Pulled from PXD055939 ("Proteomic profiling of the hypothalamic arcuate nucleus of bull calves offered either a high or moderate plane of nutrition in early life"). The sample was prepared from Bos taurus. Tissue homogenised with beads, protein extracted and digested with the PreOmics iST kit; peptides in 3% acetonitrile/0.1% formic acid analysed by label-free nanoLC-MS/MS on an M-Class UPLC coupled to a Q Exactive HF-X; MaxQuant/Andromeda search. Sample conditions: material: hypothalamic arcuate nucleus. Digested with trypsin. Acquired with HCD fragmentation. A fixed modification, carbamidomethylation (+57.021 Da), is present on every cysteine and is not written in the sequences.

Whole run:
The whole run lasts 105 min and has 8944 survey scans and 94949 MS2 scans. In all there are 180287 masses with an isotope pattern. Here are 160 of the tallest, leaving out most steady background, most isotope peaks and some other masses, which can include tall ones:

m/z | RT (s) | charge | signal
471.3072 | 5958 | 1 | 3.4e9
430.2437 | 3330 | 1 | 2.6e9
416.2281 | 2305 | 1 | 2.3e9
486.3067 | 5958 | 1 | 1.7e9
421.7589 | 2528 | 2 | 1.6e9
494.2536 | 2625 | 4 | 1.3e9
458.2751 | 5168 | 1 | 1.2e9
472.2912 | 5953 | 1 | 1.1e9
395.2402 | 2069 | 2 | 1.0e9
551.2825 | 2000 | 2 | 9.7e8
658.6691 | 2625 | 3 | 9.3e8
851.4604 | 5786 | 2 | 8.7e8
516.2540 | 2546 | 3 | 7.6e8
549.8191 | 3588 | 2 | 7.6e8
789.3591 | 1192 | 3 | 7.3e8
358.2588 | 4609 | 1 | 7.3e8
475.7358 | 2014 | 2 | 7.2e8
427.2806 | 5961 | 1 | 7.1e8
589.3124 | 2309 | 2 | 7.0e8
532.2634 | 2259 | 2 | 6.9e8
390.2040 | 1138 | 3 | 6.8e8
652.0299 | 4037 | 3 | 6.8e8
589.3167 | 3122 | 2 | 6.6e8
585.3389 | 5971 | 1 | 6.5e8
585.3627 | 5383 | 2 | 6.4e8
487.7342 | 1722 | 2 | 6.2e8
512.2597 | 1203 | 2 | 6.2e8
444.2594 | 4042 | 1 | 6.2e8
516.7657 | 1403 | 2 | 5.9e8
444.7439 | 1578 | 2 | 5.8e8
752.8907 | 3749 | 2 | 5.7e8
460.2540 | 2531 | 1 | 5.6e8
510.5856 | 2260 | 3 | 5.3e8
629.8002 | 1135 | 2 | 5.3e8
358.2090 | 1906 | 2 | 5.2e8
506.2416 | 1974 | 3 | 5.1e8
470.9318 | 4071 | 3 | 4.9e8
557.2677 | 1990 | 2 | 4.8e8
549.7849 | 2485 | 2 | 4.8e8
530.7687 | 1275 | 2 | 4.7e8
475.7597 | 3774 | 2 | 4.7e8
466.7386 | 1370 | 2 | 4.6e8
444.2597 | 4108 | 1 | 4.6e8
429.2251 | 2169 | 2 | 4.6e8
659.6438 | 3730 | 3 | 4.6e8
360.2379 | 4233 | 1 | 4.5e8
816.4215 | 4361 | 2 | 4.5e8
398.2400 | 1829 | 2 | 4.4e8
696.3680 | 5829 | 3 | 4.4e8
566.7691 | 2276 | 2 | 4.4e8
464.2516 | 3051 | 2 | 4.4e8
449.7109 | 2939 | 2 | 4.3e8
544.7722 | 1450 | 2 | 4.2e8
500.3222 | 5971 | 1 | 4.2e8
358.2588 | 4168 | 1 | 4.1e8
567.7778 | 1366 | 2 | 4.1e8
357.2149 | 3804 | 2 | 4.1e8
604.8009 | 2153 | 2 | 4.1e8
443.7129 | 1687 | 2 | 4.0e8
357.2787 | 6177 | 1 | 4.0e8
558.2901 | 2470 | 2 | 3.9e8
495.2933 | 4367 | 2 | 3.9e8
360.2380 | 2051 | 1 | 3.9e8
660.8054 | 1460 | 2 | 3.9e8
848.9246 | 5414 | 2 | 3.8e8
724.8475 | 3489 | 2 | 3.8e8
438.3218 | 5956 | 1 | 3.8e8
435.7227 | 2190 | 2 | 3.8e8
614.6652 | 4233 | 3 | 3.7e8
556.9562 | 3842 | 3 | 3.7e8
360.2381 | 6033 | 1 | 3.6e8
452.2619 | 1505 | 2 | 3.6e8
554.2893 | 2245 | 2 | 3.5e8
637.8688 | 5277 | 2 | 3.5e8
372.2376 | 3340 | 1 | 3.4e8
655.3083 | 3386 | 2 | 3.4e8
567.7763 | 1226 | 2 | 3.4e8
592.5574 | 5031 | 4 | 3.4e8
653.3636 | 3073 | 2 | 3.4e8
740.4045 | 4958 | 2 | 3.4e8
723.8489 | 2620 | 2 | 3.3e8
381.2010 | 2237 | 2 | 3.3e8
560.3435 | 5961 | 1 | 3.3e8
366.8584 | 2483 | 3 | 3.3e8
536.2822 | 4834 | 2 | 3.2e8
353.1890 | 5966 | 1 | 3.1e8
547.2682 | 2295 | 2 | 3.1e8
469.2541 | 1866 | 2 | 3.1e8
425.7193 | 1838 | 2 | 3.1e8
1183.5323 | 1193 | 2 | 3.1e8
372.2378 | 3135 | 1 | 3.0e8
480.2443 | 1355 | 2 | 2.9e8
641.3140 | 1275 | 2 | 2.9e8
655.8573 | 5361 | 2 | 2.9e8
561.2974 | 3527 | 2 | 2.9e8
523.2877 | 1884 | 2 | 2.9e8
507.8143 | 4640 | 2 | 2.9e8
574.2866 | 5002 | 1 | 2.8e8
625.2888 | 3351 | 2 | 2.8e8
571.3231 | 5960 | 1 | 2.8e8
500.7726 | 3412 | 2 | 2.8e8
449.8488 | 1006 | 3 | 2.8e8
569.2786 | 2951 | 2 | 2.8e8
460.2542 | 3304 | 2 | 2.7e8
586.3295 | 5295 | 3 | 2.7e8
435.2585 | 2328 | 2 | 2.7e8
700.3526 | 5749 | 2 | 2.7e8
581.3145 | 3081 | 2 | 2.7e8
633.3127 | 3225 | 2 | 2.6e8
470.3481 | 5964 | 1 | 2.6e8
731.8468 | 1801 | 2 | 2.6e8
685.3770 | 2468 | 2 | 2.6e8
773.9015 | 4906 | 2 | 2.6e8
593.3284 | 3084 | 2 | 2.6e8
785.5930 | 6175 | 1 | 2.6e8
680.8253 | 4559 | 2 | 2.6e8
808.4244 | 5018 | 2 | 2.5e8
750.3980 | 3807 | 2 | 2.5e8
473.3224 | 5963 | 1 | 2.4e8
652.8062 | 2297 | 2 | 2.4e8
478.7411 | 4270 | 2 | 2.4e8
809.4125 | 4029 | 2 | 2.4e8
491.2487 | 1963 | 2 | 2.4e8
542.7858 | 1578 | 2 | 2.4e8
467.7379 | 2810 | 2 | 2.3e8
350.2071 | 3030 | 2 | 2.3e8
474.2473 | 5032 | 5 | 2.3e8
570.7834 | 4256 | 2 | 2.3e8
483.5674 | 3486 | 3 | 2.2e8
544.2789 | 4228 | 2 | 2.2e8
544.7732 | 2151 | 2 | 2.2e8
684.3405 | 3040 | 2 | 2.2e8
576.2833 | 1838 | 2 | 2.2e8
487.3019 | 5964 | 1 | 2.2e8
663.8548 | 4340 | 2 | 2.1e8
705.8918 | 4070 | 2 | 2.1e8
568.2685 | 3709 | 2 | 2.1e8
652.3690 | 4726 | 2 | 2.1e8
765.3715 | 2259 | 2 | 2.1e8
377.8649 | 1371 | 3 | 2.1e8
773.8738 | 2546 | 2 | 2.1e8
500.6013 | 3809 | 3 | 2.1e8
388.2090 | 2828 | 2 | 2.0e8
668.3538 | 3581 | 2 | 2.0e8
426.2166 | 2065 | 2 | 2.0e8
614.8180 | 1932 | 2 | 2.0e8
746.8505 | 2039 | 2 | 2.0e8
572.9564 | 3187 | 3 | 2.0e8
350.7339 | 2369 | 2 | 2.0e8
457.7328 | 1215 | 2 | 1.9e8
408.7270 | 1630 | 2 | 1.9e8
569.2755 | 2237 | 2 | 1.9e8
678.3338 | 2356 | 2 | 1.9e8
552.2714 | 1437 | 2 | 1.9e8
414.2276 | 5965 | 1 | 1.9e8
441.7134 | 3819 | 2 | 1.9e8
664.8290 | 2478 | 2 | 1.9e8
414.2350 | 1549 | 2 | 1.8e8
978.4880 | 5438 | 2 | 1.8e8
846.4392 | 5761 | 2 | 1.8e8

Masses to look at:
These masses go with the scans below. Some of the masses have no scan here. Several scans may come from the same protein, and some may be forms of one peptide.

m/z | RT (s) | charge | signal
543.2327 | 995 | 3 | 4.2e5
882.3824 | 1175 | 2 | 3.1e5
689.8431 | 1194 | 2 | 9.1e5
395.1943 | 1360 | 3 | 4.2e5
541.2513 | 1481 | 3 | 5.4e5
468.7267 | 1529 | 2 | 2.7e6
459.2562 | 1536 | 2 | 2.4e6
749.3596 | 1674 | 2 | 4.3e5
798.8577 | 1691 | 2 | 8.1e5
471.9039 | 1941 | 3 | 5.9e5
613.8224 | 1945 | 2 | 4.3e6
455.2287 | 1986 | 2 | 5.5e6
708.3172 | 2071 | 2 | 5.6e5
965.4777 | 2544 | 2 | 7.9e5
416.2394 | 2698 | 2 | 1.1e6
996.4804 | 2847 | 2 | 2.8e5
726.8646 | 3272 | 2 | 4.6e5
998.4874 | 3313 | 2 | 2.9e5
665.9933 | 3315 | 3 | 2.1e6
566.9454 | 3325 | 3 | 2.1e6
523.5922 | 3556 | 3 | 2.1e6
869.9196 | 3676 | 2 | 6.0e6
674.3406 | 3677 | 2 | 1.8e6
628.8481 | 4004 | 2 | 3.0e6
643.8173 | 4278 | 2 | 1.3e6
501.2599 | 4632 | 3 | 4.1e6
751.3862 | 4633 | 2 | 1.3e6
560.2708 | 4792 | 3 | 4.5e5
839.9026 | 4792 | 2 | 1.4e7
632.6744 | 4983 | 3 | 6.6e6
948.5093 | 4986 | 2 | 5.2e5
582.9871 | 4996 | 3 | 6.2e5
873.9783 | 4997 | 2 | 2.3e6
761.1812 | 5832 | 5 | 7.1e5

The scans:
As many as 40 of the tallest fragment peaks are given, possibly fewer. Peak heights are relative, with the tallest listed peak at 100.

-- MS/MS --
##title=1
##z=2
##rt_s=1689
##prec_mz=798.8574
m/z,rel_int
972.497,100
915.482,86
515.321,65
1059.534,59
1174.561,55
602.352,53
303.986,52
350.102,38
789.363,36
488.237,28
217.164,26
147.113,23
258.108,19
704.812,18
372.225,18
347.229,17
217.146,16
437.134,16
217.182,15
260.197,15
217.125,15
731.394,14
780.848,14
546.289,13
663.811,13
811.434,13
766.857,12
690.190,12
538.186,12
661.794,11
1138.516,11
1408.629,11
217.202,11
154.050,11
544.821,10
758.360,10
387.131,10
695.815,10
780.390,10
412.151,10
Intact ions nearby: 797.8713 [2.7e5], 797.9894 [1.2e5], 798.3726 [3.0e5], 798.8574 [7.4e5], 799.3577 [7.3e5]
Fragment assignments:
y10 972.497
y9 915.482
y5 515.321
y11 1059.534
y12 1174.561
y6 602.352
SM[Oxidation]D internal 350.102
y1 147.113
b3-H2O 258.108
y14++ 704.812
y3 347.229
SM[Oxidation]DS internal 437.134
y2 260.197
y7 731.394
prec-CH4SO++ 766.857
b5 538.186
y14 1408.629
y14-H2O++ 695.815
Peptide matches:
#1 STSM[Oxidation]DSGPSESPASLK - high

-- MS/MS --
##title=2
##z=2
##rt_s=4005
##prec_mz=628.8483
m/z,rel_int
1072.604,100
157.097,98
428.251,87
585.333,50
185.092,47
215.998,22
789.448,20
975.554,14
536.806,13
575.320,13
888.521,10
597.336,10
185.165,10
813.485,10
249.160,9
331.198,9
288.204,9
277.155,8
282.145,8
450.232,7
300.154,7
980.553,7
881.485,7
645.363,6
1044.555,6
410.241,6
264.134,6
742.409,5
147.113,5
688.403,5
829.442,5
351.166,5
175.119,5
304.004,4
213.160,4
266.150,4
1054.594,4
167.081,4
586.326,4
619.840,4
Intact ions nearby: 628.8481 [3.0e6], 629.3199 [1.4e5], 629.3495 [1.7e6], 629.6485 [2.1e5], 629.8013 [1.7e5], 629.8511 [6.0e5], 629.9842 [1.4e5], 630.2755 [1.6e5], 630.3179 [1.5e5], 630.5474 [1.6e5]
Fragment assignments:
y10 1072.604
a2 157.097
y4 428.251
y11++ 585.333
b2 185.092
y7 789.448
y9 975.554
y10++ 536.806
y5 575.320
y8 888.521
y3 331.198
b3 282.145
b5-H2O 450.232
PSVTLF internal 645.363
y4-H2O 410.241
b3-H2O 264.134
y1 147.113
y6 688.403
b8 829.442
b4-H2O 351.166
y10-H2O 1054.594
b2-H2O 167.081
prec-H2O++ 619.840
Peptide matches:
#1 SPPSVTLFPPSK - high

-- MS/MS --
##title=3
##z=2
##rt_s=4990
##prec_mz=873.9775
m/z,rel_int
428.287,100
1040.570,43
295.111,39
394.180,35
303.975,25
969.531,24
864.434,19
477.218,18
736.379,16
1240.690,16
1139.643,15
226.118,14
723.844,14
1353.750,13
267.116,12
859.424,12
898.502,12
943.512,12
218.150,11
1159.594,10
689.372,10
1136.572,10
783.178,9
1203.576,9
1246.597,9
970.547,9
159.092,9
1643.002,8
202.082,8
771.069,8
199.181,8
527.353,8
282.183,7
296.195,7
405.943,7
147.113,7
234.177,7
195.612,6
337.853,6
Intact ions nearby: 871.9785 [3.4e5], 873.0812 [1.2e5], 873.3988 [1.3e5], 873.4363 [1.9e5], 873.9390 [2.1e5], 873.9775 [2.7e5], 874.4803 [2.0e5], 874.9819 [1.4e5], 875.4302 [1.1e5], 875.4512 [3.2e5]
Fragment assignments:
y4 428.287
y10 1040.570
b2 295.111
b3 394.180
y9 969.531
y12 1240.690
y11 1139.643
a2 267.116
y8 898.502
y2 218.150
b6-H2O 689.372
b11-NH3 1203.576
y5 527.353
PLA internal 282.183
y1 147.113
Peptide matches:
#1 MYVLTVAAENQVPLAK - high

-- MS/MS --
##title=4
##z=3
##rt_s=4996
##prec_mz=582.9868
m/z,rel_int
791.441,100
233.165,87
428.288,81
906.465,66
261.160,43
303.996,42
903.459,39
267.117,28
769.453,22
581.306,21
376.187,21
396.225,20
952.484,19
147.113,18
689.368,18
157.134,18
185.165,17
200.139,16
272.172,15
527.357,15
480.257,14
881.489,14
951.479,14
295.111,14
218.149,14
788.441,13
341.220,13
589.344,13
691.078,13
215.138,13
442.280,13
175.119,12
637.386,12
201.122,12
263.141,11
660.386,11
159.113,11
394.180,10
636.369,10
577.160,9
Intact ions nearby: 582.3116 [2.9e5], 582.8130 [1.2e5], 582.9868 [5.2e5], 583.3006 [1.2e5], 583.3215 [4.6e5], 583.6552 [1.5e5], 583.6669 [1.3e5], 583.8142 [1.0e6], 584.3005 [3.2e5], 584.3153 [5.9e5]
Same neutral mass as scan 3, in a different charge state and at about the same time. Shared peaks include scan 3's b2, b3, y1, y2, y4 and y5.
Fragment assignments:
y4 428.288
a2 267.117
y7 769.453
y1 147.113
b6-H2O 689.368
y2-H2O 200.139
y5 527.357
b2 295.111
y2 218.149
y2-NH3 201.122
b3 394.180
Peptide matches:
#1 MYVLTVAAENQVPLAK - fairly high
Likely co-fragmented peptide: FLDPITGTFR [z=2] - y1 175.119, b2 261.160, b3 376.187, y4 480.257, y5 581.306, y7 791.441, y8 906.465

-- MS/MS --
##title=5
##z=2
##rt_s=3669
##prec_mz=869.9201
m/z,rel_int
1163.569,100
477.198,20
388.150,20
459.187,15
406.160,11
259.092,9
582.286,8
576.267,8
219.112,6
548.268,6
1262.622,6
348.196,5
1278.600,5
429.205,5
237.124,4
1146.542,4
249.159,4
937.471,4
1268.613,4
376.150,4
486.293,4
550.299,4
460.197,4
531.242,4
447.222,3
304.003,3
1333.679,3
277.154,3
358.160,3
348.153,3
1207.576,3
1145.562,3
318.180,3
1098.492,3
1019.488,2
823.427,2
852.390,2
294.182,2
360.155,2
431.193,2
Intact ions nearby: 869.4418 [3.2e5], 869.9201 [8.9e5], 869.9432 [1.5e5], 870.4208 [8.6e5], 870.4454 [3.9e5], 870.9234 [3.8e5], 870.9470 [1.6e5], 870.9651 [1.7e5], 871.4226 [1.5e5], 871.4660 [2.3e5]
Fragment assignments:
y10 1163.569
b4 477.198
b3-H2O 388.150
b4-H2O 459.187
b3 406.160
b2 259.092
y10++ 582.286
b5 576.267
FA internal 219.112
a5 548.268
y11 1262.622
y10-NH3 1146.542
y8 937.471
y4 550.299
EFAV internal 447.222
y12 1333.679
y2-NH3 277.154
EFA internal 348.153
y10-H2O 1145.562
FAV internal 318.180
y7 823.427
y2 294.182
Peptide matches:
#1 EEFAVPENSSVQQFK - high

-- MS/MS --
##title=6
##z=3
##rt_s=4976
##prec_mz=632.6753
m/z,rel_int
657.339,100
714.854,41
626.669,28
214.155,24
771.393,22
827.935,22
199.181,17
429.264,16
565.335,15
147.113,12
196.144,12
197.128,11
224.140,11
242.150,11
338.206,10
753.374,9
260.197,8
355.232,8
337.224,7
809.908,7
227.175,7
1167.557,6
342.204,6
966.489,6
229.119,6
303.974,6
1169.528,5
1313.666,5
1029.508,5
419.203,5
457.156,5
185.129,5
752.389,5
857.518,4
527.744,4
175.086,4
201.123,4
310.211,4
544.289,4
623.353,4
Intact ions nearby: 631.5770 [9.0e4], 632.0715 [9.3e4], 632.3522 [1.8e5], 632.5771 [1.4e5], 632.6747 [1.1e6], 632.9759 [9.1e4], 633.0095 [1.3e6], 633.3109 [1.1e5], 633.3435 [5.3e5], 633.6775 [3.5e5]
Fragment assignments:
y11++ 657.339
y12++ 714.854
prec-H2O+++ 626.669
a2 214.155
y13++ 771.393
y14++ 827.935
LL-CO internal 199.181
y7++ 429.264
b5-H2O 565.335
y1 147.113
b2-H2O 224.140
b2 242.150
b3-NH3 338.206
b13-H2O++ 753.374
y2 260.197
b3 355.232
b3-H2O 337.224
b14-H2O++ 809.908
LL internal 227.175
LID internal 342.204
ID internal 229.119
y11 1313.666
DPED internal 457.156
y7 857.518
ID-CO internal 201.123
y9++ 544.289
Peptide matches:
#1 QLLIDPEDDVRDNILK - high

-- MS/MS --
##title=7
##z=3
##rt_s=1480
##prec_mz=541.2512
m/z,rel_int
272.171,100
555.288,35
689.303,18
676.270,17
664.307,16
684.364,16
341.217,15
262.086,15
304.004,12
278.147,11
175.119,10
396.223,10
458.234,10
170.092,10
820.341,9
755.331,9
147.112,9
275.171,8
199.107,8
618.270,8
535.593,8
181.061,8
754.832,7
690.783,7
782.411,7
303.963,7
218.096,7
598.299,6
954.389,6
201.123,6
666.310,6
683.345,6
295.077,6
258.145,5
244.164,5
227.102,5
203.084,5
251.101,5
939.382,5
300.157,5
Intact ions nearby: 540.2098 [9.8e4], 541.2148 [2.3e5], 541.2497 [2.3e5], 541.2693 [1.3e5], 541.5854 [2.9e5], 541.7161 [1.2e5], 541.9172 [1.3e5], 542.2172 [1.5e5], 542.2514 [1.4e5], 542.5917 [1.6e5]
Fragment assignments:
y5 555.288
y5++ 278.147
y1 175.119
y4 458.234
y13++ 13C 755.331
y13++ 754.832
y7 782.411
y6-NH3 666.310
y6 683.345
Peptide matches:
#1 IGQECHDVQPPEGR - fairly high

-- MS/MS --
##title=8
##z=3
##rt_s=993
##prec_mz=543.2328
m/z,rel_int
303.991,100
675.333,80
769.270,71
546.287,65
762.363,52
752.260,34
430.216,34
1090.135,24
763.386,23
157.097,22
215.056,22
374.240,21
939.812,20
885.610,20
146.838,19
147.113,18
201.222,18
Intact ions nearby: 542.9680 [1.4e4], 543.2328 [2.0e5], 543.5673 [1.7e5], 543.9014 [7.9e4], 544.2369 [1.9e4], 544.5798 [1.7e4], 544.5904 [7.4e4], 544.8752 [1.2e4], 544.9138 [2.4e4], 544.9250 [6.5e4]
Fragment assignments:
y7 675.333
b7 769.270
y6 546.287
y8 762.363
y9++ 430.216
y4 374.240
y1 147.113
Peptide matches:
#1 EAHSDDNPSEGDGAVK - fairly high

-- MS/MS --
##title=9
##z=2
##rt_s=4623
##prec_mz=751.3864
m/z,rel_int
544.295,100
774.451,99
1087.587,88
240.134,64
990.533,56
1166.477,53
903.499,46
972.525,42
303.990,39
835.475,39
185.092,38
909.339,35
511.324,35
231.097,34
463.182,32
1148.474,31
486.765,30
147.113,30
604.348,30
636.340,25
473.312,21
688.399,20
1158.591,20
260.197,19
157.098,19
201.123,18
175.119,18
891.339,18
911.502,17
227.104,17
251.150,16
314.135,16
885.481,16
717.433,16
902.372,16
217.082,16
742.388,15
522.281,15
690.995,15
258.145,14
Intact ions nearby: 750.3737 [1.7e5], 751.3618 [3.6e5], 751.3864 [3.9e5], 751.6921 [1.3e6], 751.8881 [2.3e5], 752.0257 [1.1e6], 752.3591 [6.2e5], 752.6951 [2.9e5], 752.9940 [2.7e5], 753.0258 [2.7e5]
Fragment assignments:
y8 972.525
b2 231.097
y8++ 486.765
y11++ 636.340
y6 688.399
y10 1158.591
y1 175.119
y9++ 522.281
Peptide matches:
#1 TELDAHFESLLAR - high
Likely co-fragmented peptide: EKPSYDTETDPSEGLMNVLK [z=3] - y1 147.113, b2 258.145, y2 260.197, y4 473.312, y5 604.348, y6 717.433, y7 774.451, y8 903.499, y9 990.533, y10 1087.587, b10 1166.477

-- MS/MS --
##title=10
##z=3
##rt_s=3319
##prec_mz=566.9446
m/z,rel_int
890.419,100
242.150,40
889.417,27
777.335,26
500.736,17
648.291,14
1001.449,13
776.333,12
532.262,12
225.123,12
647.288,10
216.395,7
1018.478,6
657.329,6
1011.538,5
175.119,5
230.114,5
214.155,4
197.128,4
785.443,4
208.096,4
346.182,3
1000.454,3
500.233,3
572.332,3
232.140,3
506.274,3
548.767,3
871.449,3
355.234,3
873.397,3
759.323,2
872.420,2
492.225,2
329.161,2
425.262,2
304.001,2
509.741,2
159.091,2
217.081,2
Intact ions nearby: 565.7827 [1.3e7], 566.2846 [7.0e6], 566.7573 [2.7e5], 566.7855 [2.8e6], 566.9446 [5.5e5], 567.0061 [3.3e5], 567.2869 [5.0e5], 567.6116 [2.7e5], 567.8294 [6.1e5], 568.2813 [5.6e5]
Fragment assignments:
y8 1011.538
y1 175.119
b2 230.114
y6 785.443
y4 572.332
y8++ 506.274
y3 425.262
Peptide matches:
#1 TQESQNPENVFHIR - fairly high

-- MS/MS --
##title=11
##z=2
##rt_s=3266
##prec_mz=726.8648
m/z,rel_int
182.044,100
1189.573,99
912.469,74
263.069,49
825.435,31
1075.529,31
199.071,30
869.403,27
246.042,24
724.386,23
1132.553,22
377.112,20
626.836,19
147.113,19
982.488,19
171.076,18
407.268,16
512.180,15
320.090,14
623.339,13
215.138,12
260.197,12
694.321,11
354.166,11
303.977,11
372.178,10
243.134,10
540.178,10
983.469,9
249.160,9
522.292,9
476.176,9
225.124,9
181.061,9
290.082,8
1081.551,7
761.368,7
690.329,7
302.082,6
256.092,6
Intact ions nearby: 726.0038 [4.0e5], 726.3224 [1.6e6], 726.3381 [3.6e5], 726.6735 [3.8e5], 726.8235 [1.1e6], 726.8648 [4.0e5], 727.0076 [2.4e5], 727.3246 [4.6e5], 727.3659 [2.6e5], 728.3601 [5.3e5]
Fragment assignments:
y7 869.403
y1 147.113
y8 982.488
a2 215.138
b3-H2O 354.166
b3 372.178
b2 243.134
b2-H2O 225.124
y9 1081.551
Peptide matches:
#1 ELEVLSEQYSQK - fairly high
Likely co-fragmented peptide: DM[Oxidation]GGYSTTTDFIK [z=2] - y2 260.197, b2 263.069, b3 320.090, b4 377.112, y3 407.268, y4 522.292, b5 540.178, y5 623.339, y6 724.386, y7 825.435, y8 912.469, y9 1075.529, y10 1132.553, y11 1189.573

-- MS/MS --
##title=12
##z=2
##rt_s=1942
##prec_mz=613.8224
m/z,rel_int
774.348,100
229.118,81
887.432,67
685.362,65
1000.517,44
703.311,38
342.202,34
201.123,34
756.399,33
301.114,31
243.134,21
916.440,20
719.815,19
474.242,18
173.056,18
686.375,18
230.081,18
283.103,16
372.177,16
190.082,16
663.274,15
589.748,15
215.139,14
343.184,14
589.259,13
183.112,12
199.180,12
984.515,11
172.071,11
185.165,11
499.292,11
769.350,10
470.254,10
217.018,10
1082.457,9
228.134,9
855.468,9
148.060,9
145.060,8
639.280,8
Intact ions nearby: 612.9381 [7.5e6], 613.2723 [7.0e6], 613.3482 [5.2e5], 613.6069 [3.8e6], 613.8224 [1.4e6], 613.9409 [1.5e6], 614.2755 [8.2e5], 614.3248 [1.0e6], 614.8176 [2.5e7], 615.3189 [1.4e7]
Fragment assignments:
y7 685.362
y8 756.399
b2 243.134
b3 372.177
a2 215.139
y7++ 343.184
y10 984.515
y9 855.468
Peptide matches:
#1 LEEVAPPASGTR - fairly high
Likely co-fragmented peptide: VEIIANDQGNR [z=2] - b2 229.118, b3 342.202, y4 474.242, y6 703.311, y7 774.348, y8 887.432, y9 1000.517

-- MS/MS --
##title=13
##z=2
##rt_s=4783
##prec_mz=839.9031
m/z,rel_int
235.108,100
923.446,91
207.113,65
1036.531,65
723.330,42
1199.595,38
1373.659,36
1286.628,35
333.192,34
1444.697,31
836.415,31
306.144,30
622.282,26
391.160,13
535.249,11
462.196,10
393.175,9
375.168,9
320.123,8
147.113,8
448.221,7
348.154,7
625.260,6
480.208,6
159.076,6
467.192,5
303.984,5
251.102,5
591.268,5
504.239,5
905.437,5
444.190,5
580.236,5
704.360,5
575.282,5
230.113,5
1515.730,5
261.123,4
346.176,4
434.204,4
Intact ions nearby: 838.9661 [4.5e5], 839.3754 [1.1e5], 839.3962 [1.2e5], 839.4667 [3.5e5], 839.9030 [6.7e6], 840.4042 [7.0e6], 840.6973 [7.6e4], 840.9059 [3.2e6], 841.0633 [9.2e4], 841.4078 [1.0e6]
Fragment assignments:
b2 235.108
y8 923.446
a2 207.113
y9 1036.531
y6 723.330
y10 1199.595
y12 1373.659
y11 1286.628
y2 333.192
y13 1444.697
y7 836.415
b3 306.144
y5 622.282
y4 535.249
b5-H2O 462.196
b4 393.175
b4-H2O 375.168
y1 147.113
y3 448.221
b6-H2O 625.260
b5 480.208
AS internal 159.076
SY internal 251.102
y8-H2O 905.437
AAS internal 230.113
y14 1515.730
Peptide matches:
#1 YAASSYLSLTSSDWK - high

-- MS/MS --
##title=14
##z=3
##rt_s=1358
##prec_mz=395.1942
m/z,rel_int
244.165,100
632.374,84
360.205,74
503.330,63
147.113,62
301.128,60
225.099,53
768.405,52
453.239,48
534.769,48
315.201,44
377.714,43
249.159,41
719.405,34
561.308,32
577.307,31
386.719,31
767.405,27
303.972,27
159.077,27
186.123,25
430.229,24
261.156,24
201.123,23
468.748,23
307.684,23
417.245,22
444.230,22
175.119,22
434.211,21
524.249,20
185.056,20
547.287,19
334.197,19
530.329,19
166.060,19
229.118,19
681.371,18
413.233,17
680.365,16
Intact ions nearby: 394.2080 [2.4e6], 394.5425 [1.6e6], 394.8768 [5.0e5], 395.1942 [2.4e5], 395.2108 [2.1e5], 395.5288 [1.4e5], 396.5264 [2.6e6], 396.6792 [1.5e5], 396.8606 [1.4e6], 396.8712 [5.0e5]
Fragment assignments:
y1 147.113
y11++ 534.769
y8++ 377.714
y2-H2O 186.123
y3 261.156
y10-NH3++ 468.748
y5 417.245
y7++ 334.197
y6 530.329
y9++ 413.233
Peptide matches:
#1 DDQASHLGVGGK - high

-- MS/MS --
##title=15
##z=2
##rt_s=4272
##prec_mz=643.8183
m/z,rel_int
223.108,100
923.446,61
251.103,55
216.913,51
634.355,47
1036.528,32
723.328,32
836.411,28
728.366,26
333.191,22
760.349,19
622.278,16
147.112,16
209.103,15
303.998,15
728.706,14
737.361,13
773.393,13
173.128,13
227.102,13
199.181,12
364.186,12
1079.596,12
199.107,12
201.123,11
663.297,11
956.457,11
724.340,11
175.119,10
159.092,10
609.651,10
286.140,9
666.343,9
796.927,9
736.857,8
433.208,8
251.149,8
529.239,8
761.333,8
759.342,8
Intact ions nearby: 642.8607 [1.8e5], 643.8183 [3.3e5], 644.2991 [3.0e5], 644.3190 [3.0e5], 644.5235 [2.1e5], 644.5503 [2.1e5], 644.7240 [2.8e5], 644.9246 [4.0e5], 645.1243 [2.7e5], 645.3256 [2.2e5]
Relative to scan 13, the neutral mass is about 392.17 Da lighter. The peaks in common include that scan's y1, y2, y5, y6, y7, y8 and y9.
Fragment assignments:
a2 223.108
y8 923.446
b2 251.103
y9 1036.528
y6 723.328
y7 836.411
y2 333.191
y5 622.278
y1 147.112
LS-CO internal 173.128
b3 364.186
LS internal 201.123
immonium W 159.092
b4-H2O 433.208
Peptide matches:
#1 SYLSLTSSDWK - high

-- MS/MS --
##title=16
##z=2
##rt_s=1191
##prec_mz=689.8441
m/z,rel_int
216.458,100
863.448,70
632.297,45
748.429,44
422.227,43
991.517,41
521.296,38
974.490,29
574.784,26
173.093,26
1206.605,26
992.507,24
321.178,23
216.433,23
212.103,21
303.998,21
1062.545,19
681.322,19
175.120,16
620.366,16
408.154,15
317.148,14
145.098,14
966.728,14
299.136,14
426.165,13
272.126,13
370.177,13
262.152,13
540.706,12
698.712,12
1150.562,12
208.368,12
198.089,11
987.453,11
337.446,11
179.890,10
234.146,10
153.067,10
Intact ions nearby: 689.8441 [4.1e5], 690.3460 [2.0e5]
Fragment assignments:
y9 863.448
y8 748.429
y4 422.227
y10 991.517
y5 521.296
y10-NH3 974.490
b2 173.093
y13 1206.605
y3 321.178
b3-H2O 212.103
y11 1062.545
y6 620.366
b4 317.148
a2 145.098
b4-H2O 299.136
b5-H2O 370.177
y2 234.146
Peptide matches:
#1 ATGSAQDGAVVTSSK - high

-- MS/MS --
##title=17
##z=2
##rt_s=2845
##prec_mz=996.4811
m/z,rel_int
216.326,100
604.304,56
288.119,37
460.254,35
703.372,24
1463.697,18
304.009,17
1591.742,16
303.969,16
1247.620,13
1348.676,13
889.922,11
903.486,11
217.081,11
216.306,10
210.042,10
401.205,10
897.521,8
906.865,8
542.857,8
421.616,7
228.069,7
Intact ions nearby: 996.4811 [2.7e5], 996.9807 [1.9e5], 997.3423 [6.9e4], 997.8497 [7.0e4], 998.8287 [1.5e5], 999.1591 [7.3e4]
Fragment assignments:
y6 604.304
b3 288.119
y4 460.254
y7 703.372
y14 1463.697
y15 1591.742
y12 1247.620
y13 1348.676
y9 903.486
b2 217.081
b4 401.205
Peptide matches:
#1 SEAIQDTDTQSLVGSPSTR - high

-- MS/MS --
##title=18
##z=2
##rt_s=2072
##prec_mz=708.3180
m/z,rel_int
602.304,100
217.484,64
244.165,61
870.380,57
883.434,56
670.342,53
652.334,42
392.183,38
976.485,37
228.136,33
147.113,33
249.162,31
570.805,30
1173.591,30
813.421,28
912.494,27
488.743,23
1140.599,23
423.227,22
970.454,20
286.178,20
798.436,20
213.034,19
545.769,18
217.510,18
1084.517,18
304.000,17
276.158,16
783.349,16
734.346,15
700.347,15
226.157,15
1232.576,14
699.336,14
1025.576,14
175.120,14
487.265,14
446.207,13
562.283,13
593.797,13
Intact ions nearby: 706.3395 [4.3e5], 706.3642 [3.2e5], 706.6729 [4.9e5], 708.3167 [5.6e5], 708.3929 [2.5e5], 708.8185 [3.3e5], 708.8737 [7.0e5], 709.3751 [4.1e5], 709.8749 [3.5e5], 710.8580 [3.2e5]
Fragment assignments:
y7 870.380
y6++ 392.183
y6 783.349
y1 175.120
Peptide matches:
#1 TGTGDISTCYSPR isolated at M+1 - low

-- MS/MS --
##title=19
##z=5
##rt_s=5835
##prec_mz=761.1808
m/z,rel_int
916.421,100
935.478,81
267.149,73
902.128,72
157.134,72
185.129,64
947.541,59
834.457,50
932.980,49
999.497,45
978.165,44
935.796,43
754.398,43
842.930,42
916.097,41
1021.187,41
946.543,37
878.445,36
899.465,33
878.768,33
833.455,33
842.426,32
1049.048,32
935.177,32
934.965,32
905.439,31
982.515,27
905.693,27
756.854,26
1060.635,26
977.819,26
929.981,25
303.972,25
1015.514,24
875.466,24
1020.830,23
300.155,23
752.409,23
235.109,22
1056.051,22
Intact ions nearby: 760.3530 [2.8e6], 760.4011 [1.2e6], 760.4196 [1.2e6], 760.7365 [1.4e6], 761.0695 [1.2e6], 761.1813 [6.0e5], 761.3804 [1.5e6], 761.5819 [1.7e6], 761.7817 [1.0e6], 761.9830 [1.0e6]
Fragment assignments: none
Peptide matches: unassigned

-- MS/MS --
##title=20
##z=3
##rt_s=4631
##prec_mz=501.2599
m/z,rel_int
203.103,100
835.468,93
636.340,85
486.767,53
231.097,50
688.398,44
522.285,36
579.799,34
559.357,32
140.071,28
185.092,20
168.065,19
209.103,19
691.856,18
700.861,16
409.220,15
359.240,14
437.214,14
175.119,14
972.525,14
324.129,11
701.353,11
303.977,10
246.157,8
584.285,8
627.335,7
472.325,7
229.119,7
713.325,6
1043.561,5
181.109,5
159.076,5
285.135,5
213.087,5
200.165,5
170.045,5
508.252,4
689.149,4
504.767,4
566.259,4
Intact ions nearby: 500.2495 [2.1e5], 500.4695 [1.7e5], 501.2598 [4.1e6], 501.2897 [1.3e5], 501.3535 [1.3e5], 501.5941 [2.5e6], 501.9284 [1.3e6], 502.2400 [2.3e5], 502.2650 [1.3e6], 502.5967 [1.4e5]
The same neutral mass as scan 9, at another charge and at about the same time. The peaks in common include that scan's b2, y1, y6, y8, y8++, y9++ and y11++.
Fragment assignments:
a2 203.103
y7 835.468
y11++ 636.340
y8++ 486.767
b2 231.097
y6 688.398
y9++ 522.285
y10++ 579.799
y5 559.357
AH internal 209.103
y12-H2O++ 691.856
y12++ 700.861
y3 359.240
LDAH internal 437.214
y1 175.119
y8 972.525
DAH internal 324.129
y2 246.157
y11-H2O++ 627.335
y4 472.325
LD internal 229.119
y9 1043.561
AH-CO internal 181.109
HF internal 285.135
b2-H2O 213.087
Peptide matches:
#1 TELDAHFESLLAR - high

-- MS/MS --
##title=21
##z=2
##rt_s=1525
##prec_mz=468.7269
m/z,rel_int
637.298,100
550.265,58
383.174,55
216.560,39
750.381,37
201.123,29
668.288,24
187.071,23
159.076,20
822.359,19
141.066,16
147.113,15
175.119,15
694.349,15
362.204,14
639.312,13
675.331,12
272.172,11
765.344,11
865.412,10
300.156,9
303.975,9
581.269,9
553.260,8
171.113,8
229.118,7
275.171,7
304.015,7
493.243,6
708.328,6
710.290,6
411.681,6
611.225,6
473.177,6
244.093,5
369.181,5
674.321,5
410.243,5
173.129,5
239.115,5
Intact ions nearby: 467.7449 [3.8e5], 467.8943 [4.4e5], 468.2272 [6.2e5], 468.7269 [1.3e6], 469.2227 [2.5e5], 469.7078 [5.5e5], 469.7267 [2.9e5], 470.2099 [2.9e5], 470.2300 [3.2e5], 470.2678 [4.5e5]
Fragment assignments:
y7 637.298
y6 550.265
y8 750.381
y2-NH3 201.123
b2 187.071
a2 159.076
y1 147.113
y4 362.204
y9 865.412
b3 300.156
DL internal 229.118
y3 275.171
y5 493.243
b4-H2O 369.181
Peptide matches:
#1 ADLSGMSGAK - high

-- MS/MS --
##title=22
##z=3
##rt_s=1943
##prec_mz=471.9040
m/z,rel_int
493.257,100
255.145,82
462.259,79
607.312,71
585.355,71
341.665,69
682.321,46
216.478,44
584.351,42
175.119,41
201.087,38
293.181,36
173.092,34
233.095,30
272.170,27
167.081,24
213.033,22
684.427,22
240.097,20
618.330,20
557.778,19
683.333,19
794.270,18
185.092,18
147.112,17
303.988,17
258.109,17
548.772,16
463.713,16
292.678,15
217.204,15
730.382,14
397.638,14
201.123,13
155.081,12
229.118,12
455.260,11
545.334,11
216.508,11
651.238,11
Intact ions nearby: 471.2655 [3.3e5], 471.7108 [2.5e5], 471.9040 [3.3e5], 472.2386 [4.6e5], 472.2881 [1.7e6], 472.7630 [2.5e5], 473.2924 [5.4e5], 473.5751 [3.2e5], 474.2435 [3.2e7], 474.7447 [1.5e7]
Fragment assignments:
y8++ 493.257
y10++ 607.312
y1 175.119
b2 201.087
a2 173.092
y9++ 557.778
y9-H2O++ 548.772
Peptide matches:
#1 AEVEPGELERER - fairly high

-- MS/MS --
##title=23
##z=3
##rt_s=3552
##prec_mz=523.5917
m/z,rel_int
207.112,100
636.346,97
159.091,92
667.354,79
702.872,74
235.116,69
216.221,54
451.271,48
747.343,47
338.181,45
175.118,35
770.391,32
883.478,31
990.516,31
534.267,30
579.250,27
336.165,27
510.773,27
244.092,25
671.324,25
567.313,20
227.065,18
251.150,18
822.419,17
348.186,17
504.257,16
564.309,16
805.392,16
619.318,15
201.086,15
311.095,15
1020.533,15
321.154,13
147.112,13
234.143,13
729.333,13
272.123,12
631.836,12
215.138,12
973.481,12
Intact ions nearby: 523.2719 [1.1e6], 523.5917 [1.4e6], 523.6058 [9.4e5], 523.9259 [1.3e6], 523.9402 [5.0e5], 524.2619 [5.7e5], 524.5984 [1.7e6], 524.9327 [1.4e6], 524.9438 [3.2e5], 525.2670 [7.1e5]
Fragment assignments:
y5 636.346
immonium W 159.091
PH internal 235.116
y3 451.271
b7 747.343
y2 338.181
y1 175.118
y8 990.516
b5 579.250
PHT internal 336.165
b2 244.092
b2-NH3 227.065
y6 822.419
PHTPA internal 504.257
y6-NH3 805.392
y5-NH3 619.318
y2-NH3 321.154
b7-H2O 729.333
y8-NH3 973.481
Peptide matches:
#1 DQPHTPAWNAIYR - high
Likely co-fragmented peptide: YAAELHLVHWNSK [z=3] - y1 147.112, y2 234.143, y3 348.186, y4 534.267, y5 671.324, y6 770.391, y7 883.478, y8 1020.533

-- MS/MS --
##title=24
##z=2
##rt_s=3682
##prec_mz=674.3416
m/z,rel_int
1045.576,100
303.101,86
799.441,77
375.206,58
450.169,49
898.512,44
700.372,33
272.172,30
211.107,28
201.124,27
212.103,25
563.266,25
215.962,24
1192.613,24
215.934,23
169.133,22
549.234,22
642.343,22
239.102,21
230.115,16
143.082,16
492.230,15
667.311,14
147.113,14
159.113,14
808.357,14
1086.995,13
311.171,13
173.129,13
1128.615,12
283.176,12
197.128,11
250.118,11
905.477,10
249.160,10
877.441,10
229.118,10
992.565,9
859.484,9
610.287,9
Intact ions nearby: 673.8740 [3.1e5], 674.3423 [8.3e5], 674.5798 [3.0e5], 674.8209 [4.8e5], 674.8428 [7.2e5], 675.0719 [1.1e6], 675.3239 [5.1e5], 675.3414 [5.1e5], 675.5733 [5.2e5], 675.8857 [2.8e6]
Fragment assignments: none
Peptide matches: not identified

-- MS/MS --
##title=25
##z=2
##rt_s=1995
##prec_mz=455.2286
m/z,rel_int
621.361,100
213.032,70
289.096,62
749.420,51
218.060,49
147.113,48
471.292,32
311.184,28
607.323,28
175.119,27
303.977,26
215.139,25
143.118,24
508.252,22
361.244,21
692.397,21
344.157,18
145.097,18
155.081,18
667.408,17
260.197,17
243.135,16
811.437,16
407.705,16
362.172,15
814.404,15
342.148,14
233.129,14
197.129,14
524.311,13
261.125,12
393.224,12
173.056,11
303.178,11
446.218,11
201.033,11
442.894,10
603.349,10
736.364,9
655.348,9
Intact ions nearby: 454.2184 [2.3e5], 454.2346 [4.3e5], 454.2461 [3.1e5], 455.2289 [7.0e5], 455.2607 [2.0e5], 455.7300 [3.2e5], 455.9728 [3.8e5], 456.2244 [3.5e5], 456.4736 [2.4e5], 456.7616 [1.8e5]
Fragment assignments:
y5 621.361
b3 289.096
y7 749.420
b2 218.060
y1 147.113
y5++ 311.184
TL internal 215.139
y3 361.244
y6 692.397
y2 260.197
PYT internal 362.172
PY-CO internal 233.129
TL-H2O internal 197.129
y4 524.311
PY internal 261.125
y5-H2O 603.349
Peptide matches:
#1 CGAPYTLK - high
Likely co-fragmented peptide: GDEVDFAR [z=2] - b2 173.056, y1 175.119, y3 393.224, y4 508.252, y5 607.323, y6 736.364

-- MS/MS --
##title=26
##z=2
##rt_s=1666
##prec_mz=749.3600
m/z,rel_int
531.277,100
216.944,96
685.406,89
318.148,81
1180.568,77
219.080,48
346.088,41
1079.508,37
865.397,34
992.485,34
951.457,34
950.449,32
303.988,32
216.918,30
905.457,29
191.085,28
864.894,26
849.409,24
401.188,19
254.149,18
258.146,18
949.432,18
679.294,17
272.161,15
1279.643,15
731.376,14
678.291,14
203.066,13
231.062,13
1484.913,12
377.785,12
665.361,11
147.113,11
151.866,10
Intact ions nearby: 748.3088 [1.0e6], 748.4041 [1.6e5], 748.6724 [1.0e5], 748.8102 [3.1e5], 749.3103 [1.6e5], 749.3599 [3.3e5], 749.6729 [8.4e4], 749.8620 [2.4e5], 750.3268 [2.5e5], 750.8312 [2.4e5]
Fragment assignments:
y5 531.277
b3 318.148
y12 1180.568
b2 219.080
y10 992.485
y9 905.457
a2 191.085
b4-H2O 401.188
b3-CH4SO 254.149
y2-H2O 258.146
b10-H2O 949.432
AVT internal 272.161
y13 1279.643
y1 147.113
Peptide matches:
#1 M[Oxidation]AVTSSSSSIPSAEK - high

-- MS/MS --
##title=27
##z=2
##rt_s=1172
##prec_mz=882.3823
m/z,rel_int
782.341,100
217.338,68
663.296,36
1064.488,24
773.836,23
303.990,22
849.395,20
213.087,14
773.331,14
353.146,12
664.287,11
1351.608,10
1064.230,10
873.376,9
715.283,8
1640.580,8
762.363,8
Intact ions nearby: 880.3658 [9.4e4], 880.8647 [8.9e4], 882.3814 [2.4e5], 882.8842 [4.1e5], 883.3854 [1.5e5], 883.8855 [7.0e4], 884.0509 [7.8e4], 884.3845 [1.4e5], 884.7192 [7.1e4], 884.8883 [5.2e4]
Fragment assignments:
y15++ 782.341
y6 663.296
y10 1064.488
y15-NH3++ 773.836
y8 849.395
PD internal 213.087
y15-H2O++ 773.331
y13 1351.608
prec-H2O++ 873.376
y7 762.363
Peptide matches:
#1 EAPDGTESQSVGTDENK - fairly high

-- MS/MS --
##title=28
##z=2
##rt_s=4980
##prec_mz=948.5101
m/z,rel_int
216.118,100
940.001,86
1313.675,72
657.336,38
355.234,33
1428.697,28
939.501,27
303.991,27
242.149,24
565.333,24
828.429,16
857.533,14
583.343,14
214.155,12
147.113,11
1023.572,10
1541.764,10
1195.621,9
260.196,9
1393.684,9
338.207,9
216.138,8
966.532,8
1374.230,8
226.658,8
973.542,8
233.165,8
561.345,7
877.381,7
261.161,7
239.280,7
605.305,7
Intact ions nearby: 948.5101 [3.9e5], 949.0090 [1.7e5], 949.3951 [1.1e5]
Same neutral mass as scan 6, at another charge and at about the same time. Recurring here: that scan's b2, b3, y1, y2, y11 and y11++.
Fragment assignments:
prec-NH3++ 940.001
y11 1313.675
y11++ 657.336
b3 355.234
y12 1428.697
prec-H2O++ 939.501
b2 242.149
b5-H2O 565.333
b5 583.343
a2 214.155
y1 147.113
y13 1541.764
y2 260.196
b3-NH3 338.207
Peptide matches:
#1 QLLIDPEDDVRDNILK - fairly high

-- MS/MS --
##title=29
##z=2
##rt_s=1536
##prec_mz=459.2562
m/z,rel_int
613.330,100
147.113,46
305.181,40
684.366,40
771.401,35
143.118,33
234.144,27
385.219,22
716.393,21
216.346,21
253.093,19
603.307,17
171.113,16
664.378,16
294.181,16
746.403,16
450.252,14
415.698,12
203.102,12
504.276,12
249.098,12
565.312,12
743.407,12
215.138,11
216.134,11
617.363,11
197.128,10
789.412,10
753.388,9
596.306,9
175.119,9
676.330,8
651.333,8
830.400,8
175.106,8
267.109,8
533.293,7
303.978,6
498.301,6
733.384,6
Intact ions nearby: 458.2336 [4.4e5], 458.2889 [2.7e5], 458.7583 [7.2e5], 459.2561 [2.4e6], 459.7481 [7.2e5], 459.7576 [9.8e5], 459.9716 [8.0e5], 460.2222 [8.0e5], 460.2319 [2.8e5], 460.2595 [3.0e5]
Fragment assignments:
b5 613.330
y1 147.113
y3 305.181
b6 684.366
b7 771.401
y2 234.144
b3 385.219
prec-H2O++ 450.252
a7 743.407
y2-H2O 216.134
b7-H2O 753.388
b5-NH3 596.306
y5 533.293
b4 498.301
Peptide matches:
#1 RLDLDASK - high

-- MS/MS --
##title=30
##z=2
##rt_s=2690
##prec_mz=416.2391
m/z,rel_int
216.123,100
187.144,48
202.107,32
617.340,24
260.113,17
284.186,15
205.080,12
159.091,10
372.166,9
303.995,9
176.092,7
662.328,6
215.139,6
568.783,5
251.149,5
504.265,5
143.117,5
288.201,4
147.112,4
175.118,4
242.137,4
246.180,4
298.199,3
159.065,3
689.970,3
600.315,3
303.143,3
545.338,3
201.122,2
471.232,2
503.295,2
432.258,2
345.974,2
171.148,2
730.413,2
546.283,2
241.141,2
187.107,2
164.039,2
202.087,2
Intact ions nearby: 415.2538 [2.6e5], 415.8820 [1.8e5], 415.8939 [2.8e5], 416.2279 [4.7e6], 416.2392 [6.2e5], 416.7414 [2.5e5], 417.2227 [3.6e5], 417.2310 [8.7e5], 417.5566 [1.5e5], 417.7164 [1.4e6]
Fragment assignments:
a2 187.144
y5 617.340
immonium W 159.091
NAW internal 372.166
b2 215.139
y1 147.112
y2 246.180
y5-NH3 600.315
NAWV internal 471.232
y4 503.295
y3 432.258
y6 730.413
Peptide matches:
#1 TINAWVK - high

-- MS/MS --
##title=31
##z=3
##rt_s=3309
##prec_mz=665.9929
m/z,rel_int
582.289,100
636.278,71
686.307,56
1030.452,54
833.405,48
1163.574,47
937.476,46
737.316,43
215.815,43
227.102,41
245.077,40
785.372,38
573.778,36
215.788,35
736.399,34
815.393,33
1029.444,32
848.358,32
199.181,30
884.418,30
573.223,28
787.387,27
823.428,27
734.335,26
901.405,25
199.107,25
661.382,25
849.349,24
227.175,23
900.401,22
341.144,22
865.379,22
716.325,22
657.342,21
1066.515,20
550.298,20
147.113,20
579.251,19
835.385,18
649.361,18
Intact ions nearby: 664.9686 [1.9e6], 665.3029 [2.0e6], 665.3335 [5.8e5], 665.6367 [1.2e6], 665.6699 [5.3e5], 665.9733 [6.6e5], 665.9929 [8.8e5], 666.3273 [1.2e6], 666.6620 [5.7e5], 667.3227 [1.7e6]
Relative to scan 5, this peptide measures about 257.13 Da heavier. Shared peaks include that scan's y4, y7, y8, y10 and y10++. Shifted by that mass: scan 5's b4 to 734.335 (b6 here), b5 to 833.405 (b7 here).
Fragment assignments:
y10++ 582.289
b7 833.405
y10 1163.574
y8 937.476
y10-NH3++ 573.778
y6 736.399
b7-H2O 815.393
y7 823.428
b6 734.335
PEN internal 341.144
b6-H2O 716.325
y9 1066.515
y4 550.298
y1 147.113
y5 649.361
Peptide matches:
#1 EKEEFAVPENSSVQQFK - high
Likely co-fragmented peptide: HGCAFLVDEVQTGGGCTGK [z=3] - b5 573.223, y6 579.251, y7 636.278, b6 686.307, b7 785.372, y9 865.379, b8 900.401, b9 1029.444

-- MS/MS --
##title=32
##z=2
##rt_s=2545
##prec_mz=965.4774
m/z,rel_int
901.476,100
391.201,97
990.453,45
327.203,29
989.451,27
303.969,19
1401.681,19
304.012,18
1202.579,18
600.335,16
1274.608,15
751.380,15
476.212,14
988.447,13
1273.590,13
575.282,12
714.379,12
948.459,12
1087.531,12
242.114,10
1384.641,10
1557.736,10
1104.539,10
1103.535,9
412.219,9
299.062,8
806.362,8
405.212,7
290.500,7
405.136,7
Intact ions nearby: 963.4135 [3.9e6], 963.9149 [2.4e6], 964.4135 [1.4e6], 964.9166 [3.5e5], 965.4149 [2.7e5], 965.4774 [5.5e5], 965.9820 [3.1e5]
Fragment assignments:
y13 1401.681
y11 1202.579
y5 600.335
y12 1273.590
y6 714.379
y10 1087.531
b3-H2O 242.114
y13-NH3 1384.641
y15 1557.736
b5-H2O 412.219
Peptide matches:
#1 TASLGVQADSGTQNPENIK - fairly high

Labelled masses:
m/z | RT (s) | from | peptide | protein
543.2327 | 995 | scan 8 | EAHSDDNPSEGDGAVK | ARHGEF12
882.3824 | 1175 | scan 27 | EAPDGTESQSVGTDENK | ARHGAP18
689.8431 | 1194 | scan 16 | ATGSAQDGAVVTSSK | ARHGEF12
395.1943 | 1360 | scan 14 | DDQASHLGVGGK | ARHGAP18
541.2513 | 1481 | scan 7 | IGQECHDVQPPEGR | PLEKHB1
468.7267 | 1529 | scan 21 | ADLSGMSGAK | SERPINB1
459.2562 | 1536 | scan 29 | RLDLDASK | SH3GLB2
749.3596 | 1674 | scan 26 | M[Oxidation]AVTSSSSSIPSAEK | M-RIP
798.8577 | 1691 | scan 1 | STSM[Oxidation]DSGPSESPASLK | ITSN1
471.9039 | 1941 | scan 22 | AEVEPGELERER | M-RIP
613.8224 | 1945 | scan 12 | LEEVAPPASGTR | SH3GLB2
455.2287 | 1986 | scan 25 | CGAPYTLK | SERPINB1
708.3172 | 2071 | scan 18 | TGTGDISTCYSPR isolated at M+1 (only a guess) | ARHGEF12, if the peptide is right
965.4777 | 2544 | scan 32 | TASLGVQADSGTQNPENIK | ARHGEF12
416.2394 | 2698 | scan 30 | TINAWVK | SERPINB1
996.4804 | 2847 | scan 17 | SEAIQDTDTQSLVGSPSTR | ARHGEF12
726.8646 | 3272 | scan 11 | ELEVLSEQYSQK | M-RIP
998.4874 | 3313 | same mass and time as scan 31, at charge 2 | EKEEFAVPENSSVQQFK | UBQLN1
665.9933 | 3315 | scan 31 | EKEEFAVPENSSVQQFK | UBQLN1
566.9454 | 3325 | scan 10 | TQESQNPENVFHIR | ACOT9
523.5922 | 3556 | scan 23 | DQPHTPAWNAIYR | CDH2
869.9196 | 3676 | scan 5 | EEFAVPENSSVQQFK | UBQLN1
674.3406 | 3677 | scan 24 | not assigned | -
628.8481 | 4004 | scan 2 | SPPSVTLFPPSK | a variant or close relative of IGL@
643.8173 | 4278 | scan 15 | SYLSLTSSDWK | IGL@
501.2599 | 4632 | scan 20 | TELDAHFESLLAR | SH3GLB2
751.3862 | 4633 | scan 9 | TELDAHFESLLAR | SH3GLB2
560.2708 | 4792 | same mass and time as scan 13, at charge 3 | YAASSYLSLTSSDWK | IGL@
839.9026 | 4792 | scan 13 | YAASSYLSLTSSDWK | IGL@
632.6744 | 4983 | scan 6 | QLLIDPEDDVRDNILK | CDH2
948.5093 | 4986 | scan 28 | QLLIDPEDDVRDNILK | CDH2
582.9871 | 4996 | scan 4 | MYVLTVAAENQVPLAK | CDH2
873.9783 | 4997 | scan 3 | MYVLTVAAENQVPLAK | CDH2
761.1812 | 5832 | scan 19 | not assigned | -

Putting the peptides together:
- Scans 2, 13 and 15: 3 peptides of IGL@ protein (IGL@, Q3T101) or of its close relatives.
- Scans 3, 4, 6, 23 and 28: 3 peptides of Cadherin-2 (CDH2, P19534). These scans cover residues 409-421, 457-472 and 757-772 of its 906 residues.
- Scans 5 and 31: 2 peptides of Retina ubiquilin (UBQLN1, Q95M59). These scans cover residues 46-62 of its 595 residues.
- Scans 8, 16, 17 and 32: 4 peptides of Rho guanine nucleotide exchange factor 12 (ARHGEF12, A0A3Q1MN47). These scans cover residues 256-270, 327-345, 1286-1304 and 1386-1401 of its 1544 residues. Scan 18 may belong here too.
- Scans 9, 12, 20 and 29: 3 peptides of Endophilin-B2 (SH3GLB2, Q08DK5). These scans cover residues 33-45, 166-173 and 327-338 of its 395 residues.
- Scans 11, 22 and 26: 3 peptides of Myosin phosphatase Rho-interacting protein (M-RIP, A7Z032). These scans cover residues 175-189, 555-566 and 800-811 of its 1006 residues.
- Scans 14 and 27: 2 peptides of Rho GTPase-activating protein 18 (ARHGAP18, A0AAF6DLS1). These scans cover residues 182-198 and 203-214 of its 664 residues.
- Scans 21, 25 and 30: 3 peptides of Leukocyte elastase inhibitor (SERPINB1, Q1JPB0). These scans cover residues 79-86, 130-136 and 300-309 of its 377 residues.